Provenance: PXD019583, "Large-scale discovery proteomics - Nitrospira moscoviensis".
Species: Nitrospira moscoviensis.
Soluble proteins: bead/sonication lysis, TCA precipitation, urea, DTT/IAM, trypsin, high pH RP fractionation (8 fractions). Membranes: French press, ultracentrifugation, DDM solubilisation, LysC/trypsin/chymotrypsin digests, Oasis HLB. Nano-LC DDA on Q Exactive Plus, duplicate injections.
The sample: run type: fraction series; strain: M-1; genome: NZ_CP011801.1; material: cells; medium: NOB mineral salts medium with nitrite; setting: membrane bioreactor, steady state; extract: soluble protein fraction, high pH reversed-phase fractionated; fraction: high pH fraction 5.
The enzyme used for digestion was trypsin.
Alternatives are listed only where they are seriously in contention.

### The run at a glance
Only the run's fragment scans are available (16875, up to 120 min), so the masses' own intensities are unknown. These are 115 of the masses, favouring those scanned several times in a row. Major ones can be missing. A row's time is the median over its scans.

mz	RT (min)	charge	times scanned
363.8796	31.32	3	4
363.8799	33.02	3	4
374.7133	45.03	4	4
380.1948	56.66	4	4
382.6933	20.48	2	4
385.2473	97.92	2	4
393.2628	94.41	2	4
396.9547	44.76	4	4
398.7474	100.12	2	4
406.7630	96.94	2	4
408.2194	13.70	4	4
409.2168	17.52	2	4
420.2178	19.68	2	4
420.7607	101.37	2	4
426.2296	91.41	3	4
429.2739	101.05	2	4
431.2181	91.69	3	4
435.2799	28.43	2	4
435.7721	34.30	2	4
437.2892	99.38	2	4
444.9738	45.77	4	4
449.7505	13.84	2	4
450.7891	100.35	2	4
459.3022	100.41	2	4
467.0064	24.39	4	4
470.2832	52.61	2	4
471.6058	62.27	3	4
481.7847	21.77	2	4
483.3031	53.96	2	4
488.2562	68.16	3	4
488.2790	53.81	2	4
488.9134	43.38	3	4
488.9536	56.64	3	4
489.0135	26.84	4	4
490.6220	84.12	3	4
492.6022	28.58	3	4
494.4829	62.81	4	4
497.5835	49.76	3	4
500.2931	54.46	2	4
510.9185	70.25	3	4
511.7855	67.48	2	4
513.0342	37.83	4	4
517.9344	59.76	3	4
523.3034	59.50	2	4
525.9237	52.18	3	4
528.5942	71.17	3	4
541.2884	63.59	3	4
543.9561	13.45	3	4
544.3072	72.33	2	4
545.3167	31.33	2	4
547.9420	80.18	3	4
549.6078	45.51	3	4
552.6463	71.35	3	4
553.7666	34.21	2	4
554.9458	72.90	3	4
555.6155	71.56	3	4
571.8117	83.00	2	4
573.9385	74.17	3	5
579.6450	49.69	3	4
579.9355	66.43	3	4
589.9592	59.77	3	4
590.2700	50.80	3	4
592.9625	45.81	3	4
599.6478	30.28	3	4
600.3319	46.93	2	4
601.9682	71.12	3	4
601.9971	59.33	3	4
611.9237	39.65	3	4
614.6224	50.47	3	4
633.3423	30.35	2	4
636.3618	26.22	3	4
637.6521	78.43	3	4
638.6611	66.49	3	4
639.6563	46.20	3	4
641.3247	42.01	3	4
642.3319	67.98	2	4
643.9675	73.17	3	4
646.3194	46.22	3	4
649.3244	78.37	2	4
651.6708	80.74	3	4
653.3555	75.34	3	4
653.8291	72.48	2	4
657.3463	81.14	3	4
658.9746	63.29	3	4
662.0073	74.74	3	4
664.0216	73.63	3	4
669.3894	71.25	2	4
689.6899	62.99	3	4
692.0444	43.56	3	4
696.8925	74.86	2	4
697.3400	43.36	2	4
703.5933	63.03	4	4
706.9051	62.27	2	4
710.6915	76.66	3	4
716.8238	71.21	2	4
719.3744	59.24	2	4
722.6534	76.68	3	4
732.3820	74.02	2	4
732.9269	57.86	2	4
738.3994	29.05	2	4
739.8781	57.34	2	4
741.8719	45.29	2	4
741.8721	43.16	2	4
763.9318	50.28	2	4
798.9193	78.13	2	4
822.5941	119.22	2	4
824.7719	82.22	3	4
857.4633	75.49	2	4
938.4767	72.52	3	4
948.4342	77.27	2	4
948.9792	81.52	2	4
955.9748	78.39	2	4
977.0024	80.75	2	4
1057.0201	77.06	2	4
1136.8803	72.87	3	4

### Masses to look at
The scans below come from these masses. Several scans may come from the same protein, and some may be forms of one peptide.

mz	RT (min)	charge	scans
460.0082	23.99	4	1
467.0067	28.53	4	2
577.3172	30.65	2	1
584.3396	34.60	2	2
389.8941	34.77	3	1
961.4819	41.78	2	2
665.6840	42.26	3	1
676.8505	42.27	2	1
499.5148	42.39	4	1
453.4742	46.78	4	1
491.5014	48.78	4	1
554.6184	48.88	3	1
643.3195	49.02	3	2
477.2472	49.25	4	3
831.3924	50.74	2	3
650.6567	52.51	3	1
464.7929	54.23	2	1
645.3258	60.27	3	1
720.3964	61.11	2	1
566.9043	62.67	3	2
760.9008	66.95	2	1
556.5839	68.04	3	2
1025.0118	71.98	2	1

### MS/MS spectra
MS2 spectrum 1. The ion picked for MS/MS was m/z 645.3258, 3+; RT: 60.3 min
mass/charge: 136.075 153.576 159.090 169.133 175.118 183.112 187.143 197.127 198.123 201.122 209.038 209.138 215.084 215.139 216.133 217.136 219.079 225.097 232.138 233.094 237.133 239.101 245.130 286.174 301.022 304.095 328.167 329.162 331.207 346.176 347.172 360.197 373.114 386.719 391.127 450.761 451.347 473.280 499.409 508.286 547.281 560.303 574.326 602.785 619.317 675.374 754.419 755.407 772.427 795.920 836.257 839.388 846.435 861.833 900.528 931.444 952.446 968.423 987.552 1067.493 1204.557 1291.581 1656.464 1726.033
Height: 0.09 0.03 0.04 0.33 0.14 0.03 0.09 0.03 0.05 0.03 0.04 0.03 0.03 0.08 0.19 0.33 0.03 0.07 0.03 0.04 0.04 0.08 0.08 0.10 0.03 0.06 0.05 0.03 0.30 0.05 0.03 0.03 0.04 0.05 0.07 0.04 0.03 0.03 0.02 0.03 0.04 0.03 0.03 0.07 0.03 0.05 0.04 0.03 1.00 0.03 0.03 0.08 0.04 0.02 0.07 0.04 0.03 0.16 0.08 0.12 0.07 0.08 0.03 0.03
Fragment ions:
- imm(Y), 136.075
- y1, 175.118
- a2, 217.136
- b2, 245.130
- int(TIA), 286.174
- b3-H2O, 328.167
- y2, 331.207
- b3, 346.176
- y4, 547.281
- y9++, 602.785
- y6, 839.388
- y7, 968.423
- y8, 1067.493
- y9, 1204.557
- y10, 1291.581
Peptide call: IMTIAISHVEYETDK[+27.9949]R (fairly confident)
Source protein: Elongation factor Tu (tufB, A0A0K2G9S8)

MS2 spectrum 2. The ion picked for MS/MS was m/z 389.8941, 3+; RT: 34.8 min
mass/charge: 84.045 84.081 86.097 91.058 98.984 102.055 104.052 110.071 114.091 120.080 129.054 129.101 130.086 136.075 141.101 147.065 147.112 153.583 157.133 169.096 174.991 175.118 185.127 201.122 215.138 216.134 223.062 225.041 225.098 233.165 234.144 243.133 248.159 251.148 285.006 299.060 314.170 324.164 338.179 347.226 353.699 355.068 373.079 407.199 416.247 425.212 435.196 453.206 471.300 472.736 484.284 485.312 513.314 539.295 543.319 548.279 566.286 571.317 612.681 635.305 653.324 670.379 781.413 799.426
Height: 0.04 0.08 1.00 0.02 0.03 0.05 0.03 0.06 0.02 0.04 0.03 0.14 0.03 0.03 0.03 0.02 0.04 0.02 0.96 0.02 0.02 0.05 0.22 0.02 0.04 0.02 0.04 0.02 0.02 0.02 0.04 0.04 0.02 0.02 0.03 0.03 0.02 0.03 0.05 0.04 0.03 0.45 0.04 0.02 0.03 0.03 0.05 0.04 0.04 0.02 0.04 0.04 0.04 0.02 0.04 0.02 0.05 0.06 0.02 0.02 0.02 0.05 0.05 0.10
Fragment ions:
- imm(E-H2O), 84.045
- imm(K-NH3), 84.081
- imm(L/I), 86.097
- imm(E), 102.055
- imm(H), 110.071
- y1-H2O, 129.101
- y1-NH3, 130.086
- y1, 147.112
- a2, 157.133
- b2, 185.127
- int(LS), 201.122
- int(IE-CO), 215.138
- y2-H2O, 216.134
- int(SH), 225.098
- y2, 234.144
- int(IE), 243.133
- int(HL), 251.148
- int(AIE), 314.170
- int(VSH), 324.164
- int(SHL), 338.179
- y3, 347.226
- int(SHLS), 425.212
- int(EVSH), 453.206
- y4, 484.284
- y5, 571.317
- y6, 670.379
- y7-H2O, 781.413
- y7, 799.426
Peptide call: AIAIEVSHLSK (confident)
Source protein: Daunorubicin/doxorubicin resistance ATP-binding protein DrrA (drrA, A0A0K2G7I3)

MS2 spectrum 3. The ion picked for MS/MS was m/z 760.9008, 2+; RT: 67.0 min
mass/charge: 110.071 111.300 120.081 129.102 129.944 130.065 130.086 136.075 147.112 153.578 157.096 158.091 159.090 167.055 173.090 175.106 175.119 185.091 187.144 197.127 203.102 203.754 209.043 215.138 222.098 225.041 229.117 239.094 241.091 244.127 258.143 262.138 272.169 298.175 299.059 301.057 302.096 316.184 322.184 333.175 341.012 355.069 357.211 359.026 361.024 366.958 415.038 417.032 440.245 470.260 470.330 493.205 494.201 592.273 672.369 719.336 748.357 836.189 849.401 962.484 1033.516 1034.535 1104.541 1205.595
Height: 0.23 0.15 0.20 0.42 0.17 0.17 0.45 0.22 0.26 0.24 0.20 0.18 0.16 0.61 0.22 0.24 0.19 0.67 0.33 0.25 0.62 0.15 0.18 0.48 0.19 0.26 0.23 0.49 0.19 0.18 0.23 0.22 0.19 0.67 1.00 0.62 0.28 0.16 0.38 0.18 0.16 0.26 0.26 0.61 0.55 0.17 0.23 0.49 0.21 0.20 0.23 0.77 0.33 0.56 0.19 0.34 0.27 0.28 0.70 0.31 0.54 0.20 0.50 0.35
Fragment ions:
- y1-H2O, 129.102
- y1-NH3, 130.086
- y1, 147.112
- a2, 175.106
- b2-H2O, 185.091
- b2, 203.102
- y2-H2O, 244.127
- y2, 262.138
- b3-H2O, 298.175
- b3, 316.184
- y3, 333.175
- int(TK[+27.9949]V), 357.211
- b5-H2O, 470.260
- y4, 493.205
- y5, 592.273
- y6, 748.357
- y7, 849.401
- y8, 962.484
- y9, 1033.516
- y10, 1104.541
- y11, 1205.595
Peptide call: TTLTAALTK[+27.9949]VC[+57.0215]ADK (fairly confident)
Source protein: Elongation factor Tu (tufB, A0A0K2G9S8)

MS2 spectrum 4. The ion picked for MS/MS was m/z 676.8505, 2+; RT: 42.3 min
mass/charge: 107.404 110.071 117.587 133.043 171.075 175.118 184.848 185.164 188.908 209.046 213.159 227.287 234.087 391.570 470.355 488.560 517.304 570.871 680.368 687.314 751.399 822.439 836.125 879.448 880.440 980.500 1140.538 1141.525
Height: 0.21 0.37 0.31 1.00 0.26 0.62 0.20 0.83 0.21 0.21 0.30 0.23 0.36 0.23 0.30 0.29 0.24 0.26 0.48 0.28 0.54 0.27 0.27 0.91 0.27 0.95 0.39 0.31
Fragment ions:
- imm(C(cam)), 133.043
- y1, 175.118
- a2, 185.164
- b2, 213.159
- y4, 517.304
- y5, 680.368
- y6, 751.399
- y7, 822.439
- y8, 879.448
- y9, 980.500
- y10, 1140.538
Peptide call: VLC[+57.0215]TGAAYTIQR (confident)
Source protein: Uncharacterized protein (NITMOv2_1331, A0A0K2GA57)

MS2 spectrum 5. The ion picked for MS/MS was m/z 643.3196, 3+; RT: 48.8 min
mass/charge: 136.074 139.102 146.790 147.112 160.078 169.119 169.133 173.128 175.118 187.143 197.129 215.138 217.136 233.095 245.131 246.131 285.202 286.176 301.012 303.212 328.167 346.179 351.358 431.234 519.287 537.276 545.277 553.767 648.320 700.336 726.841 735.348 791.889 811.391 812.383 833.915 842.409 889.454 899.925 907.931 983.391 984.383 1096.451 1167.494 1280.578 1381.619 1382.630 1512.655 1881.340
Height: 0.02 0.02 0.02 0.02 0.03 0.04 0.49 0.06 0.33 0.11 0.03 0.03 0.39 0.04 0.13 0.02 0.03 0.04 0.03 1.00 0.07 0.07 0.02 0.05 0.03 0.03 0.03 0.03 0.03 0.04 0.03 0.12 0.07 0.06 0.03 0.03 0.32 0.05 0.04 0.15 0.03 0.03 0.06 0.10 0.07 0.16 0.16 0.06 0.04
Relative to scan 1, the neutral mass is about 6.02 Da lighter. Recurring here: scan 1's b2, b3 and y1.
Fragment ions:
- imm(Y), 136.074
- y1, 175.118
- int(TI-CO), 187.143
- int(TI-H2O), 197.129
- int(TI), 215.138
- a2, 217.136
- int(MT), 233.095
- b2, 245.131
- y2-H2O, 285.202
- int(TIA), 286.176
- y2, 303.212
- b3-H2O, 328.167
- b3, 346.179
- y4, 519.287
- y5, 648.320
- y12-NH3++, 726.841
- y12++, 735.348
- y13++, 791.889
- y6, 811.391
- y14-NH3++, 833.915
- y14++, 842.409
- y15++, 907.931
- y11-NH3, 1381.619
- y11-NH3 M+1, 1382.630
Peptide call: IMTIAISHVEYETDKR with a sodium ion in place of a proton (+21.982 Da) (unlocalised) (fairly confident)
Source protein: Elongation factor Tu (tufB, A0A0K2G9S8)

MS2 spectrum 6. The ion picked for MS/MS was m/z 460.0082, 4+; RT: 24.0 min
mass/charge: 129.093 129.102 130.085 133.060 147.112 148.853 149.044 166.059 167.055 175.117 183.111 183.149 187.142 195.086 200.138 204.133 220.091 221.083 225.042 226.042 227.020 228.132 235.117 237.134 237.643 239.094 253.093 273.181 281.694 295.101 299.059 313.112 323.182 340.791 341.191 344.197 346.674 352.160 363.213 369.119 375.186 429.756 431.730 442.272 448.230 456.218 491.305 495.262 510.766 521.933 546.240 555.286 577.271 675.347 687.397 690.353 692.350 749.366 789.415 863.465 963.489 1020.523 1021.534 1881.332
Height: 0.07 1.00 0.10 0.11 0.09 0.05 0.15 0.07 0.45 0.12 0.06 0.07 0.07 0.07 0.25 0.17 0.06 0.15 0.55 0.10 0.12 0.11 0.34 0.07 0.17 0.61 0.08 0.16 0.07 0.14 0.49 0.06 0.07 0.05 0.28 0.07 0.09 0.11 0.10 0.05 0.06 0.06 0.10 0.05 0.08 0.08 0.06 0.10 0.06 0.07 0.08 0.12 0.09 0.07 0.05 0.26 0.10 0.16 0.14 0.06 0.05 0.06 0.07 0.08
Fragment ions:
- b2++, 129.102
- y1-NH3, 130.085
- y1, 147.112
- y2, 204.133
- b4-NH3++, 237.643
- y3-H2O, 323.182
- y3, 341.191
- b6-NH3++, 344.197
- y6++, 346.674
- int(HVD), 352.160
- int(KPH), 363.213
- y7++, 375.186
- y8++, 431.730
- int(PHVN), 448.230
- y4, 456.218
- b4, 491.305
- y14+++, 495.262
- y10++, 510.766
- y5, 555.286
- b6-NH3, 687.397
- y6, 692.350
- y7, 749.366
- y9, 963.489
- y10, 1020.523
- y10 M+1, 1021.534
Peptide call: KKPHVNIGTIGHVDHGK (confident)
Source protein: Elongation factor Tu (tufB, A0A0K2G9S8)

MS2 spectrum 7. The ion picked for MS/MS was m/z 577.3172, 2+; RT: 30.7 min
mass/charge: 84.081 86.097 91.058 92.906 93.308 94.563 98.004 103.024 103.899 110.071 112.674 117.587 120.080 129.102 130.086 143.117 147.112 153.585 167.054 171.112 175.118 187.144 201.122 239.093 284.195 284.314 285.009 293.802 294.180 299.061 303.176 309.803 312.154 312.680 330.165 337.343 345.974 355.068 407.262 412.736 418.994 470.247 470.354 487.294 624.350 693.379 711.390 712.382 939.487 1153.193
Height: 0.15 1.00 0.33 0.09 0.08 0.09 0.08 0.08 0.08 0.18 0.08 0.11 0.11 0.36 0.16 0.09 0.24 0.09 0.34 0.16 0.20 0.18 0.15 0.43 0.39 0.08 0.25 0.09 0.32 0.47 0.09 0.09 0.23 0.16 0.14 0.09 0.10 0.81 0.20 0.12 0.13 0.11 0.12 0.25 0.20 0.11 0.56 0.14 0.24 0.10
Fragment ions:
- imm(L/I), 86.097
- imm(H), 110.071
- y1, 175.118
- a2, 187.144
- y2, 303.176
- b3-H2O, 312.154
- y5++, 312.680
- b3, 330.165
- y7++, 412.736
- y8++, 470.247
- y4, 487.294
- y5, 624.350
- y6-H2O, 693.379
- y6, 711.390
- y8, 939.487
Peptide call: LTDISHAIQR (confident)
Source protein: Methionine aminopeptidase (map, A0A0K2G9K7)

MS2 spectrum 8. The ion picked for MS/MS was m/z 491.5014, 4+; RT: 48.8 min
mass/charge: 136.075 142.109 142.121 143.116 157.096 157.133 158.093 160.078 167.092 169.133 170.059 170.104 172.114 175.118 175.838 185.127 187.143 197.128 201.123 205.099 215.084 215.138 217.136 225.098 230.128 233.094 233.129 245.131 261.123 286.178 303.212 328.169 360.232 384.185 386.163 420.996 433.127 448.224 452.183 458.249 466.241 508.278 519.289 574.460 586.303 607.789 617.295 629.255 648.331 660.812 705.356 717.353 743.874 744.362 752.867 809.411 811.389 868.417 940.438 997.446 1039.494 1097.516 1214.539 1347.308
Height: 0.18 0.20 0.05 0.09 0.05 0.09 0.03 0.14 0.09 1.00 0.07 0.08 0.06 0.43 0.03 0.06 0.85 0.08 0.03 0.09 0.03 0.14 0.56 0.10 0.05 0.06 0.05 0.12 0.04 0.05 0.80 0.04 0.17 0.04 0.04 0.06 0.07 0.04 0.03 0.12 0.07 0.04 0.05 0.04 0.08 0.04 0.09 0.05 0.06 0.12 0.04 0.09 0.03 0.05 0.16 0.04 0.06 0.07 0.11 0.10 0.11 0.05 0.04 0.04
Against scan 1, this peptide measures about 29.02 Da heavier. Recurring here: scan 1's b2 and y1. Shifted by that mass, divided by the ion's charge: scan 1's y9++ to 617.295.
Fragment ions:
- imm(Y), 136.075
- y1-NH3, 158.093
- y1, 175.118
- a2, 217.136
- b2, 245.131
- y2, 303.212
- b3-H2O, 328.169
- int(AISH[+57.0215]), 466.241
- y4, 519.289
- y9++, 617.295
- y5, 648.331
- y10++, 660.812
- y11++, 717.353
- y12-H2O++, 743.874
- y12-NH3++, 744.362
- y12++, 752.867
- y13++, 809.411
- y6, 811.389
- y7, 940.438
- y8, 1039.494
Peptide call: IMTIAISH[+57.0215]VEYETDKR (fairly confident)
Source protein: Elongation factor Tu (tufB, A0A0K2G9S8)

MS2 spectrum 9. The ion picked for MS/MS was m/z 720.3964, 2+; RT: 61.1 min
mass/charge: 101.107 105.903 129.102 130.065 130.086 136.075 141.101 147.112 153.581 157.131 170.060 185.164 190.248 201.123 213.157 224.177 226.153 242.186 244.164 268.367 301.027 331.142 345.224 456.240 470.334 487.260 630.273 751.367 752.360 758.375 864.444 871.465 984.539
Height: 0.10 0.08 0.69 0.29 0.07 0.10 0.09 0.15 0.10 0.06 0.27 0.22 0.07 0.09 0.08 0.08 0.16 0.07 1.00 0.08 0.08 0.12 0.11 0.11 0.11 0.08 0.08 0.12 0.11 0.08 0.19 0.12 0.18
Fragment ions:
- a1, 101.107
- y1-H2O, 129.102
- y1-NH3, 130.086
- y1, 147.112
- b2-H2O, 224.177
- y2-H2O, 226.153
- b2, 242.186
- y2, 244.164
- int(C[+57.0215]GL), 331.142
- y4, 456.240
- b7, 758.375
- b8, 871.465
- b9, 984.539
Peptide call: KLDIAC[+57.0215]GLLPDPK (confident)
Source protein: Daunorubicin/doxorubicin resistance ATP-binding protein DrrA (drrA, A0A0K2G7I3)

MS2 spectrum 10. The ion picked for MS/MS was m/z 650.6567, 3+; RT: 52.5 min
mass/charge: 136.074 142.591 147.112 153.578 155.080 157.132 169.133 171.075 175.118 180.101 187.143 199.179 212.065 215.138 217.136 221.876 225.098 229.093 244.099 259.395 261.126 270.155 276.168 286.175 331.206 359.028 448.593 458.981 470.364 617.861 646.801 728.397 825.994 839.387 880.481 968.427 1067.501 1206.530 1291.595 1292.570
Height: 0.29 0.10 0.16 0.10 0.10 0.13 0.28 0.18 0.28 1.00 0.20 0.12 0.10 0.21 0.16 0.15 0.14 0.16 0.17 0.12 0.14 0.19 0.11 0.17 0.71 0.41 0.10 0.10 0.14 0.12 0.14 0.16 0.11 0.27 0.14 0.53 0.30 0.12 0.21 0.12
Fragment ions:
- imm(Y), 136.074
- y1, 175.118
- b2, 261.126
- int(TIA), 286.175
- y2, 331.206
- b7-H2O, 728.397
- y6, 839.387
- y7, 968.427
- y8, 1067.501
- y10, 1291.595
Peptide call: IM[+15.9949]TIAISHVEYETDK[+27.9949]R (tentative)
Source protein: Elongation factor Tu (tufB, A0A0K2G9S8), if the peptide is right

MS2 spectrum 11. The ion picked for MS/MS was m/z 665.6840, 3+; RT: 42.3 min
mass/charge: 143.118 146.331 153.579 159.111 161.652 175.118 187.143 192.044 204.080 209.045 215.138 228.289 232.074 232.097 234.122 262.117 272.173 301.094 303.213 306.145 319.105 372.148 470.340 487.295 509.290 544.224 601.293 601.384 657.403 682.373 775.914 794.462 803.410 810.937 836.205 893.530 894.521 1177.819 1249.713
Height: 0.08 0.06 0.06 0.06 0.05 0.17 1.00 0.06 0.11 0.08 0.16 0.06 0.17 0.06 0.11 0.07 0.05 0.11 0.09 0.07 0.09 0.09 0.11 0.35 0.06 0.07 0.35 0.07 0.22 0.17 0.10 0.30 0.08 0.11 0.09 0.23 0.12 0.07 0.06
Fragment ions:
- y1, 175.118
- a2, 187.143
- int(C[+57.0215]A-CO), 204.080
- b2, 215.138
- int(C[+57.0215]A), 232.074
- int(C[+57.0215]AS-H2O), 301.094
- y2, 303.213
- int(C[+57.0215]AS), 319.105
- int(NEQ), 372.148
- y4, 487.295
- y6, 657.403
- y12++, 682.373
- y7, 794.462
- b15++, 803.410
- y15++, 810.937
- y8, 893.530
- y11, 1249.713
Peptide call: TLC[+57.0215]ASVNEQVVHGIPSKR (confident)
Source protein: Methionine aminopeptidase (map, A0A0K2G9K7)

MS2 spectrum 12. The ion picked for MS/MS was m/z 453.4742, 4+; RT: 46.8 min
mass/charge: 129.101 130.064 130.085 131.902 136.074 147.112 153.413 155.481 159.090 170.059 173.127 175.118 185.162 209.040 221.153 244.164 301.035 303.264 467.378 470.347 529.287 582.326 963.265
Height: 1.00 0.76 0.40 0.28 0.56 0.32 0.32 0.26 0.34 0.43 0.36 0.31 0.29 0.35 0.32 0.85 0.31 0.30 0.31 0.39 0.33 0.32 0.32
Fragment ions: no ion series assigned
Peptide call: not identified

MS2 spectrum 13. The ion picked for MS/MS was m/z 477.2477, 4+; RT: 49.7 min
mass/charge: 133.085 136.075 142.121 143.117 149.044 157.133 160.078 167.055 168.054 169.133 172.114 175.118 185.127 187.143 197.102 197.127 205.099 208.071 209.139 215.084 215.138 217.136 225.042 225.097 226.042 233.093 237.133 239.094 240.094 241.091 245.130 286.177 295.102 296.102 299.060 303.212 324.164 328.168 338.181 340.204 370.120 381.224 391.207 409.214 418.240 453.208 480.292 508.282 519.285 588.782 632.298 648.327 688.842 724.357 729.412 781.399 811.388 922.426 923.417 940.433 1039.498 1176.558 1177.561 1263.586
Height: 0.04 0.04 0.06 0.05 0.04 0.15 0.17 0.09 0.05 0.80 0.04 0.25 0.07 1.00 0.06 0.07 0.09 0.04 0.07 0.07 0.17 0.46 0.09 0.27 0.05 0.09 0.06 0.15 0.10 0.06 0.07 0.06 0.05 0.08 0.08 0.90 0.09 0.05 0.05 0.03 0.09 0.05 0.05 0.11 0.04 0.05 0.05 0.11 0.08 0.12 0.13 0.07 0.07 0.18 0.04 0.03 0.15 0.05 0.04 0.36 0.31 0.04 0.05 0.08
Relative to scan 8, this peptide measures about 57.01 Da lighter. Shared peaks include that scan's b2, y1, y2, y4, y5, y6, y7 and y8. Moved by the same mass, divided by the ion's charge: that scan's y9++ to 588.782, y10++ to 632.298, y11++ to 688.842, y12++ to 724.357.
Fragment ions:
- imm(Y), 136.075
- int(IA-CO), 157.133
- y1, 175.118
- int(IA), 185.127
- int(TI-CO), 187.143
- int(SH-CO), 197.102
- int(TI-H2O), 197.127
- int(MT-CO), 205.099
- int(HV-CO), 209.139
- int(MT-H2O), 215.084
- int(TI), 215.138
- a2, 217.136
- int(SH), 225.097
- int(MT), 233.093
- int(HV), 237.133
- b2, 245.130
- y2, 303.212
- int(SHV), 324.164
- b3-H2O, 328.168
- int(ISH), 338.181
- int(AISH), 409.214
- y3, 418.240
- int(SHVE), 453.208
- y4, 519.285
- y9++, 588.782
- y10++, 632.298
- y5, 648.327
- y11++, 688.842
- y12++, 724.357
- y6, 811.388
- y7-H2O, 922.426
- y7, 940.433
- y8, 1039.498
- y9, 1176.558
- y9 M+1, 1177.561
- y10, 1263.586
Peptide call: IMTIAISHVEYETDKR (confident)
Source protein: Elongation factor Tu (tufB, A0A0K2G9S8)

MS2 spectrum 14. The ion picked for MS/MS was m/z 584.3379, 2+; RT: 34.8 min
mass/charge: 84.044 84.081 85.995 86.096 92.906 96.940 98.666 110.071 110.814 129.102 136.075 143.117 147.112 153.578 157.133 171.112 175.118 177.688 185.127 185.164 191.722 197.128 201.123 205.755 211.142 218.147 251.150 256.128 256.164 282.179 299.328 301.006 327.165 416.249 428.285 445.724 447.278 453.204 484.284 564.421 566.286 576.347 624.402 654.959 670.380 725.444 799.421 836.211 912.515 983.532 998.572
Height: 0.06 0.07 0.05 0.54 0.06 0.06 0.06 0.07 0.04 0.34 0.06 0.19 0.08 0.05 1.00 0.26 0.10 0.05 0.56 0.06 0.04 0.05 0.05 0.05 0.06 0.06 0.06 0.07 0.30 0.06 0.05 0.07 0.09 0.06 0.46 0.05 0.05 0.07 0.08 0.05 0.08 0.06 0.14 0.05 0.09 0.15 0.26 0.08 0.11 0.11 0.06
The same neutral mass as scan 2, at another charge and at about the same time. Shared peaks include scan 2's b2, y1, y4, y6 and y7.
Fragment ions:
- imm(E-H2O), 84.044
- imm(K-NH3), 84.081
- imm(L/I), 86.096
- imm(H), 110.071
- y1-H2O, 129.102
- y1, 147.112
- a2, 157.133
- b2, 185.127
- int(LS), 201.123
- int(HL), 251.150
- b3, 256.164
- int(EVSH), 453.204
- y4, 484.284
- y6, 670.380
- y7, 799.421
- y8, 912.515
- y9, 983.532
Peptide call: AIAIEVSHLSK (confident)
Source protein: Daunorubicin/doxorubicin resistance ATP-binding protein DrrA (drrA, A0A0K2G7I3)

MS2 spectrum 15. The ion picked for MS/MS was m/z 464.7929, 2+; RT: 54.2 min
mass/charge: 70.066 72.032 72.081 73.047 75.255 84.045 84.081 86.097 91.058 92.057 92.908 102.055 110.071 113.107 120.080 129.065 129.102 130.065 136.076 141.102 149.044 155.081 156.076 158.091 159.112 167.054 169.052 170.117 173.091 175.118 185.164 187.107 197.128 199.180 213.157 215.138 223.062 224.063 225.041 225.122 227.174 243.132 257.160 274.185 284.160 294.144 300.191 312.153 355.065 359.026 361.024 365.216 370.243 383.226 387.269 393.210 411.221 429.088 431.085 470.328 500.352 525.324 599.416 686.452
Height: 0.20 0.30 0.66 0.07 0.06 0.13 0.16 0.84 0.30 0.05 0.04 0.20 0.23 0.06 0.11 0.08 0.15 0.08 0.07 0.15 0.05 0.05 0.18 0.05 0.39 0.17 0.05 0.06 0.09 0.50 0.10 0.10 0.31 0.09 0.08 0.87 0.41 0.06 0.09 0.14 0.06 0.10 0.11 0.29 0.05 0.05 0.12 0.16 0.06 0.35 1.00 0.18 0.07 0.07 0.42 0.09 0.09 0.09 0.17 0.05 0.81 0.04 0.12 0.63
Fragment ions:
- imm(V), 72.081
- imm(E-H2O), 84.045
- imm(L/I), 86.097
- a1, 102.055
- y1-NH3, 158.091
- int(SV-CO), 159.112
- y1, 175.118
- int(VL-CO), 185.164
- int(SV), 187.107
- int(LI-CO), 199.180
- int(VL), 213.157
- a2, 215.138
- b2-H2O, 225.122
- int(LI), 227.174
- b2, 243.132
- y2-NH3, 257.160
- y2, 274.185
- int(LSV), 300.191
- b3-H2O, 312.153
- y3-NH3, 370.243
- y3, 387.269
- b4-H2O, 411.221
- y4, 500.352
- y5, 599.416
- y6, 686.452
Peptide call: ELSVLIVR (confident)
Source protein: N5-carboxyaminoimidazole ribonucleotide synthase (purK, A0A0K2GJ53)

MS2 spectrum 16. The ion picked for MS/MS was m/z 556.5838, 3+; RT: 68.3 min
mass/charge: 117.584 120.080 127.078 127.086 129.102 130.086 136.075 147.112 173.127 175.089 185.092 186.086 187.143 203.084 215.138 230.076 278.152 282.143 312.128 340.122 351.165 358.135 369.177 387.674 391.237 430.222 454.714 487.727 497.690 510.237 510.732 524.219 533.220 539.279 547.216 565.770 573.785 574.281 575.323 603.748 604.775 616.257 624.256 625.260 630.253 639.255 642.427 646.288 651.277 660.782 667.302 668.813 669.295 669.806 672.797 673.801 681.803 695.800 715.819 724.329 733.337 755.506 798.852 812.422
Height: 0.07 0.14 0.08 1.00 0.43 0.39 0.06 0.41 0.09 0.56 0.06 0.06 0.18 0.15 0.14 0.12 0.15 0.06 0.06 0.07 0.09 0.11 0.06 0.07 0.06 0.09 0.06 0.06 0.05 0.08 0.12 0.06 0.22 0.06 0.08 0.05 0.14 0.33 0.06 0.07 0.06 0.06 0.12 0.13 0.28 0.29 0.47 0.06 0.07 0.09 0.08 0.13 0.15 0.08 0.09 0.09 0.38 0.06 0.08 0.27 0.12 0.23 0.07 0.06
Fragment ions:
- y1-H2O, 129.102
- y1-NH3, 130.086
- y1, 147.112
- a2, 175.089
- b2, 203.084
- y2, 278.152
- y3, 391.237
- y5, 575.323
- y13++, 668.813
- y14-H2O++, 724.329
- y14++, 733.337
- y15++, 798.852
Peptide call: AMEGDQGPLGVPSIMK with a calcium ion in place of two protons (+37.947 Da); the site is not settled (tentative)
Source protein: Elongation factor Tu (tufB, A0A0K2G9S8), if the peptide is right

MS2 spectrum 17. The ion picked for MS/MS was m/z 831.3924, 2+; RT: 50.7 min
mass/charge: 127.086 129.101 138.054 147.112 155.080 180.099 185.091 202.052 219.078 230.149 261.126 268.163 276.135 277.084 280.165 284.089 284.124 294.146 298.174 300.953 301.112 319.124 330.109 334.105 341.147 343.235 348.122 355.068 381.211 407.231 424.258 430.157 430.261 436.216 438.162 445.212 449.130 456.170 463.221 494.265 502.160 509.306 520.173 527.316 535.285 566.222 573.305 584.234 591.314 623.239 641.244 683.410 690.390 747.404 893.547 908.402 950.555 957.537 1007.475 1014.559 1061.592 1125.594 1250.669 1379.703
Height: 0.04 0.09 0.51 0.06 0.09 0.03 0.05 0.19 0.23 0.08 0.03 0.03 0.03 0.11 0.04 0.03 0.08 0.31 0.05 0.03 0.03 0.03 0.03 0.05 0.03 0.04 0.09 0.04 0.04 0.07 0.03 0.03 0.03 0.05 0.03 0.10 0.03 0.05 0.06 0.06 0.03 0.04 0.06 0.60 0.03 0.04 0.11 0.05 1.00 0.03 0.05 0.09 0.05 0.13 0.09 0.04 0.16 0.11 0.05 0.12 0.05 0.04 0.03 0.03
Fragment ions:
- y1-H2O, 129.101
- y1, 147.112
- b2-CH4SO, 155.080
- int(PS), 185.091
- b2, 219.078
- y2-CH4SO, 230.149
- int(IM[+15.9949]), 261.126
- int(GPL), 268.163
- y2-H2O, 276.135
- int(M[+15.9949]E), 277.084
- int(PSI-H2O), 280.165
- b3-CH4SO, 284.124
- y2, 294.146
- int(PSI), 298.174
- int(GDQ), 301.112
- b3-H2O, 330.109
- int(M[+15.9949]EG), 334.105
- y3-CH4SO, 343.235
- b3, 348.122
- y3, 407.231
- int(EGDQ), 430.157
- y4-CH4SO, 430.261
- int(PSIM[+15.9949]), 445.212
- int(M[+15.9949]EGD), 449.130
- b5-CH4SO, 456.170
- y4, 494.265
- b5-H2O, 502.160
- b5, 520.173
- y5-CH4SO, 527.316
- y5-H2O, 573.305
- y5, 591.314
- y7-CH4SO, 683.410
- y6, 690.390
- y7, 747.404
- y9-CH4SO, 893.547
- b10-CH4SO, 908.402
- y9, 957.537
- b11-CH4SO, 1007.475
- y10, 1014.559
- y11-NH3, 1125.594
- y13-CH4SO, 1250.669
- y14-CH4SO, 1379.703
Peptide call: AM[+15.9949]EGDQGPLGVPSIM[+15.9949]K (confident)
Source protein: Elongation factor Tu (tufB, A0A0K2G9S8)

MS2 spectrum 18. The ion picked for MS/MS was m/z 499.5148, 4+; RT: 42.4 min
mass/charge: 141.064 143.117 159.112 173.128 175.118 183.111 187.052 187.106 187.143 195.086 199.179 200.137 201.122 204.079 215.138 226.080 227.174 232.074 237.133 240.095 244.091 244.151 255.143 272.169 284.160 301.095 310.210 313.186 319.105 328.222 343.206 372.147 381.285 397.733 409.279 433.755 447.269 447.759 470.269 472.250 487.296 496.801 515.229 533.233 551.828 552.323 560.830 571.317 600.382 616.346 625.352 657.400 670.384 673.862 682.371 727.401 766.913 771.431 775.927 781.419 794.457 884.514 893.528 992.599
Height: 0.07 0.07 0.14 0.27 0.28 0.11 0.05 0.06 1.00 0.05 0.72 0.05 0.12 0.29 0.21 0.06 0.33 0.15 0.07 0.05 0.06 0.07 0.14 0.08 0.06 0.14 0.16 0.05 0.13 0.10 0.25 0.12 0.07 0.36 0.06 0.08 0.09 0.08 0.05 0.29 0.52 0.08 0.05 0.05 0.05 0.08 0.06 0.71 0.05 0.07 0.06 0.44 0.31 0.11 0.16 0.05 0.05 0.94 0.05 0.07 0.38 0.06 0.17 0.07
Same neutral mass as scan 11, in a different charge state and at about the same time. The peaks in common include scan 11's b2, y1, y4, y6, y7, y8 and y12++.
Fragment ions:
- int(SV-CO), 159.112
- y1, 175.118
- int(SV), 187.106
- a2, 187.143
- int(HG), 195.086
- int(C[+57.0215]A-CO), 204.079
- b2, 215.138
- int(NE-H2O), 226.080
- int(C[+57.0215]A), 232.074
- int(VH), 237.133
- int(NE), 244.091
- y4++, 244.151
- int(C[+57.0215]AS-H2O), 301.095
- int(PSK), 313.186
- int(C[+57.0215]AS), 319.105
- int(NEQ), 372.147
- y7++, 397.733
- y8++, 447.269
- y4-NH3, 470.269
- y4, 487.296
- y9++, 496.801
- b5-H2O, 515.229
- b5, 533.233
- y10-H2O++, 551.828
- y10-NH3++, 552.323
- y10++, 560.830
- y5, 600.382
- y11-H2O++, 616.346
- y11++, 625.352
- y6, 657.400
- y12-NH3++, 673.862
- y12++, 682.371
- y14-NH3++, 766.913
- y7, 794.457
- y8, 893.528
- y9, 992.599
Peptide call: TLC[+57.0215]ASVNEQVVHGIPSKR (confident)
Source protein: Methionine aminopeptidase (map, A0A0K2G9K7)
Looks chimeric with: LLTVVEAPR [z=2] - b2 227.174, y2 272.169, b3 328.222, y3 343.206, y4 472.250, y5 571.317, y6 670.384, y7 771.431, y8 884.514

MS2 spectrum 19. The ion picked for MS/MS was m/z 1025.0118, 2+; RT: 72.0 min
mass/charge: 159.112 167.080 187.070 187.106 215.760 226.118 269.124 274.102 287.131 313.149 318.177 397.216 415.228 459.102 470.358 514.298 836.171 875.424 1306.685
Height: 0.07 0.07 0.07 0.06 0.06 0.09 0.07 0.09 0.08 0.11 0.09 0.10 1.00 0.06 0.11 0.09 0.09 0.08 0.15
Fragment ions:
- a2, 159.112
- int(GE), 187.070
- b2, 187.106
- b3-H2O, 226.118
- int(PGN), 269.124
- int(GES), 274.102
- int(PTN), 313.149
- y3, 318.177
- y4-H2O, 397.216
- y4, 415.228
- y5, 514.298
- y12, 1306.685
Peptide call: SVGESPSVGPTNFYLVPGNK (fairly confident)
Source protein: Peptidase U62 (pmbA, A0A0K2GA68)

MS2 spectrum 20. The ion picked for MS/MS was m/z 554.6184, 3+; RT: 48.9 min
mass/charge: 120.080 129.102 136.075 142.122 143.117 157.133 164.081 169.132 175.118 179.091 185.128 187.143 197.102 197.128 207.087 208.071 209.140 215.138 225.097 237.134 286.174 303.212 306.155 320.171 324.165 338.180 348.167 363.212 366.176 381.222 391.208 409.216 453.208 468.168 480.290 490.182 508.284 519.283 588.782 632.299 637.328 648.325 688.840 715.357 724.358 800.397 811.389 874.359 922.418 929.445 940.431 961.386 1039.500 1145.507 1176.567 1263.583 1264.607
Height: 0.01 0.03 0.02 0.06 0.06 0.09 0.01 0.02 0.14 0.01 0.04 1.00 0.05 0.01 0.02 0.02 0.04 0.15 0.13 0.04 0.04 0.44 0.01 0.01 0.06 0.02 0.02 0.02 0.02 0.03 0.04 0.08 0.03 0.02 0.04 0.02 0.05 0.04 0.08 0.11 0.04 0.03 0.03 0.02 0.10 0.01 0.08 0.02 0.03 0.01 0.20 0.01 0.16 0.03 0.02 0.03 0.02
Against scan 13, the neutral mass is about 244.13 Da lighter. Shared peaks include that scan's y7, y8, y9, y9++, y10, y10++, y11++ and y12++.
Fragment ions:
- imm(Y), 136.075
- int(IA-CO), 157.133
- y1, 175.118
- int(IA), 185.128
- a2, 187.143
- int(SH-CO), 197.102
- b2-H2O, 197.128
- int(SH-H2O), 207.087
- int(HV-CO), 209.140
- b2, 215.138
- int(SH), 225.097
- int(HV), 237.134
- b3, 286.174
- y2, 303.212
- int(SHV-H2O), 306.155
- int(ISH-H2O), 320.171
- int(SHV), 324.165
- int(ISH), 338.180
- int(HVE-H2O), 348.167
- int(HVE), 366.176
- int(AISH), 409.216
- int(SHVE), 453.208
- y4, 519.283
- y9++, 588.782
- y10++, 632.299
- y5, 648.325
- y11++, 688.840
- y12-H2O++, 715.357
- y12++, 724.358
- y6, 811.389
- y7-H2O, 922.418
- y7, 940.431
- y8, 1039.500
- y9, 1176.567
- y10, 1263.583
Peptide call: TIAISHVEYETDKR (confident)
Source protein: Elongation factor Tu (tufB, A0A0K2G9S8)

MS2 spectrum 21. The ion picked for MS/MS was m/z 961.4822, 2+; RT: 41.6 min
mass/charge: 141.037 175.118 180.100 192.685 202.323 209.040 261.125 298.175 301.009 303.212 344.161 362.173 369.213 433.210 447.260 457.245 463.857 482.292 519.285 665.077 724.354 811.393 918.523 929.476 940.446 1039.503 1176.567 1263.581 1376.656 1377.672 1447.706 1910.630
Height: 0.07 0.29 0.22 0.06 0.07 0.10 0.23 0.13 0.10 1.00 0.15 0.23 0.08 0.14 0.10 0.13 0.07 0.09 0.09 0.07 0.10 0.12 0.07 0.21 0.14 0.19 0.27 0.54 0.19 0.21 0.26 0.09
Relative to scan 13, the neutral mass is about 15.99 Da heavier. Recurring here: scan 13's y2, y4, y6, y7, y8, y9, y10 and y12++. Shifted by that mass: that scan's b2 to 261.125.
Fragment ions:
- y1, 175.118
- b2, 261.125
- b3-CH4SO, 298.175
- y2, 303.212
- b3-H2O, 344.161
- b3, 362.173
- int(M[+15.9949]TIA), 433.210
- b4-H2O, 457.245
- b5-CH4SO, 482.292
- y4, 519.285
- y12++, 724.354
- y6, 811.393
- y7, 940.446
- y8, 1039.503
- y9, 1176.567
- y10, 1263.581
- y11, 1376.656
- y12, 1447.706
Peptide call: IM[+15.9949]TIAISHVEYETDKR (confident)
Source protein: Elongation factor Tu (tufB, A0A0K2G9S8)

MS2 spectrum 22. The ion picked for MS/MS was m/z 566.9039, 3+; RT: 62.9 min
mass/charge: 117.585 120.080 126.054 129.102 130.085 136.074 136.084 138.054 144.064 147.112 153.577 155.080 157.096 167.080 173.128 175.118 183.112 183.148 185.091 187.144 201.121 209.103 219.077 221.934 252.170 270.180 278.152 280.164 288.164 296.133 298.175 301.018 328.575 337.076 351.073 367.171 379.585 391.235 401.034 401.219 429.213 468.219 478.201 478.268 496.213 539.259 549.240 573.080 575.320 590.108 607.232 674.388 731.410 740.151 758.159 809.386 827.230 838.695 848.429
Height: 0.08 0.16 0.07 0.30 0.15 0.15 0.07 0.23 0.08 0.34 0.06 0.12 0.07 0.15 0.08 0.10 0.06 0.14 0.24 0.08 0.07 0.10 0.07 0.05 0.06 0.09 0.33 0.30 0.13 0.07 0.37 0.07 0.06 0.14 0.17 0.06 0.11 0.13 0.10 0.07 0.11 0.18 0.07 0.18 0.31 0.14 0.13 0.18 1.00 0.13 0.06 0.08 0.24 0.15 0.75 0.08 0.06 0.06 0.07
Fragment ions:
- y1-H2O, 129.102
- y1-NH3, 130.085
- y1, 147.112
- b2-CH4SO, 155.080
- int(GV), 157.096
- int(PS-H2O), 167.080
- int(SI-CO), 173.128
- int(SI-H2O), 183.112
- int(PS), 185.091
- int(SI), 201.121
- b2, 219.077
- int(LGV), 270.180
- y2, 278.152
- int(PSI-H2O), 280.164
- y5++, 288.164
- int(PSI), 298.175
- y3, 391.235
- b3, 401.034
- int(PSIM), 429.213
- y4, 478.268
- b5, 573.080
- y5, 575.320
- y6, 674.388
- y7, 731.410
- b7-H2O, 740.151
- b7, 758.159
Peptide call: AM[+15.9949]EGDQGPLGVPSIMK + an iron(III) ion in place of three protons (+52.911 Da) (site open) (fairly confident)
Source protein: Elongation factor Tu (tufB, A0A0K2G9S8)

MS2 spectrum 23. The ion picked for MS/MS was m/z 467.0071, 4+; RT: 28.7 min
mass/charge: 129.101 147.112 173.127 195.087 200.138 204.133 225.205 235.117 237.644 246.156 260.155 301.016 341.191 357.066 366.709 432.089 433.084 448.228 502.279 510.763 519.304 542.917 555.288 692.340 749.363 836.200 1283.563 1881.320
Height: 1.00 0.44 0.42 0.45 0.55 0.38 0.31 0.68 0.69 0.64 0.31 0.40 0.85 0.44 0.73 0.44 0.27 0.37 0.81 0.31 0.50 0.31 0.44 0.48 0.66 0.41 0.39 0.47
Against scan 6, the neutral mass is about 28.00 Da heavier. Shared peaks include scan 6's y1, y2, y3, y5, y6, y7 and y10++. Shifted by that mass: that scan's b4 to 519.304.
Fragment ions:
- a1, 129.101
- y1, 147.112
- int(GH), 195.087
- y2, 204.133
- int(PH), 235.117
- b4++, 260.155
- y3, 341.191
- b6++, 366.709
- int(PHVN), 448.228
- b9++, 502.279
- y10++, 510.763
- b4, 519.304
- y5, 555.288
- y6, 692.340
- y7, 749.363
Peptide call: [+27.9949]-KKPHVNIGTIGHVDHGK (tentative); KK[+27.9949]PHVNIGTIGHVDHGK (doubtful); K[+27.9949]KPHVNIGTIGHVDHGK (doubtful)
Source protein: Elongation factor Tu (tufB, A0A0K2G9S8)

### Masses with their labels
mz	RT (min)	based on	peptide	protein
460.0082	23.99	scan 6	KKPHVNIGTIGHVDHGK	tufB
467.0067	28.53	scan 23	[+27.9949]-KKPHVNIGTIGHVDHGK (site uncertain)	tufB
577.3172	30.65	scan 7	LTDISHAIQR	map
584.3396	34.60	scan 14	AIAIEVSHLSK	drrA
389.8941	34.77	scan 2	AIAIEVSHLSK	drrA
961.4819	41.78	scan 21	IM[+15.9949]TIAISHVEYETDKR	tufB
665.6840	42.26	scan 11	TLC[+57.0215]ASVNEQVVHGIPSKR	map
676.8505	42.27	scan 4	VLC[+57.0215]TGAAYTIQR	Uncharacterized protein (A0A0K2GA57)
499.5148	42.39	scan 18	TLC[+57.0215]ASVNEQVVHGIPSKR	map
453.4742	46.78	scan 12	not assigned	-
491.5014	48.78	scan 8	IMTIAISH[+57.0215]VEYETDKR	tufB
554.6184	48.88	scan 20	TIAISHVEYETDKR	tufB
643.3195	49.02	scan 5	IMTIAISHVEYETDKR + a sodium ion in place of a proton (+21.982 Da) (site open)	tufB
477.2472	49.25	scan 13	IMTIAISHVEYETDKR	tufB
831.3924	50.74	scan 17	AM[+15.9949]EGDQGPLGVPSIM[+15.9949]K	tufB
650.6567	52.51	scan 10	IM[+15.9949]TIAISHVEYETDK[+27.9949]R (only a guess)	tufB, if the peptide is right
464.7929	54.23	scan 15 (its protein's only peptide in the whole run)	ELSVLIVR	purK (rests on one peptide)
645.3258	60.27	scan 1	IMTIAISHVEYETDK[+27.9949]R	tufB
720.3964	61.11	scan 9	KLDIAC[+57.0215]GLLPDPK	drrA
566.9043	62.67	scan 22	AM[+15.9949]EGDQGPLGVPSIMK plus an iron(III) ion in place of three protons (+52.911 Da), site not determined	tufB
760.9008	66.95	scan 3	TTLTAALTK[+27.9949]VC[+57.0215]ADK	tufB
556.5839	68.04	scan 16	AMEGDQGPLGVPSIMK and a calcium ion in place of two protons (+37.947 Da), position not fixed by the fragments (only a guess)	tufB, if the peptide is right
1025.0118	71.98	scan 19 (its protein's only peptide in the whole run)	SVGESPSVGPTNFYLVPGNK	pmbA (rests on one peptide)

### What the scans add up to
- Scans 1, 3, 5, 6, 8, 13, 17, 20, 21, 22 and 23: 5 peptides of Elongation factor Tu (tufB, A0A0K2G9S8). These scans cover residues 9-39, 65-80 and 183-198 of its 401 residues. Scans 10 and 16 may belong here too.
- Scans 2, 9 and 14: 2 peptides of Daunorubicin/doxorubicin resistance ATP-binding protein DrrA (drrA, A0A0K2G7I3). These scans cover residues 4-14 and 145-157 of its 322 residues.
- Scans 7, 11 and 18: 2 peptides of Methionine aminopeptidase (map, A0A0K2G9K7). These scans cover residues 66-83 and 143-152 of its 254 residues.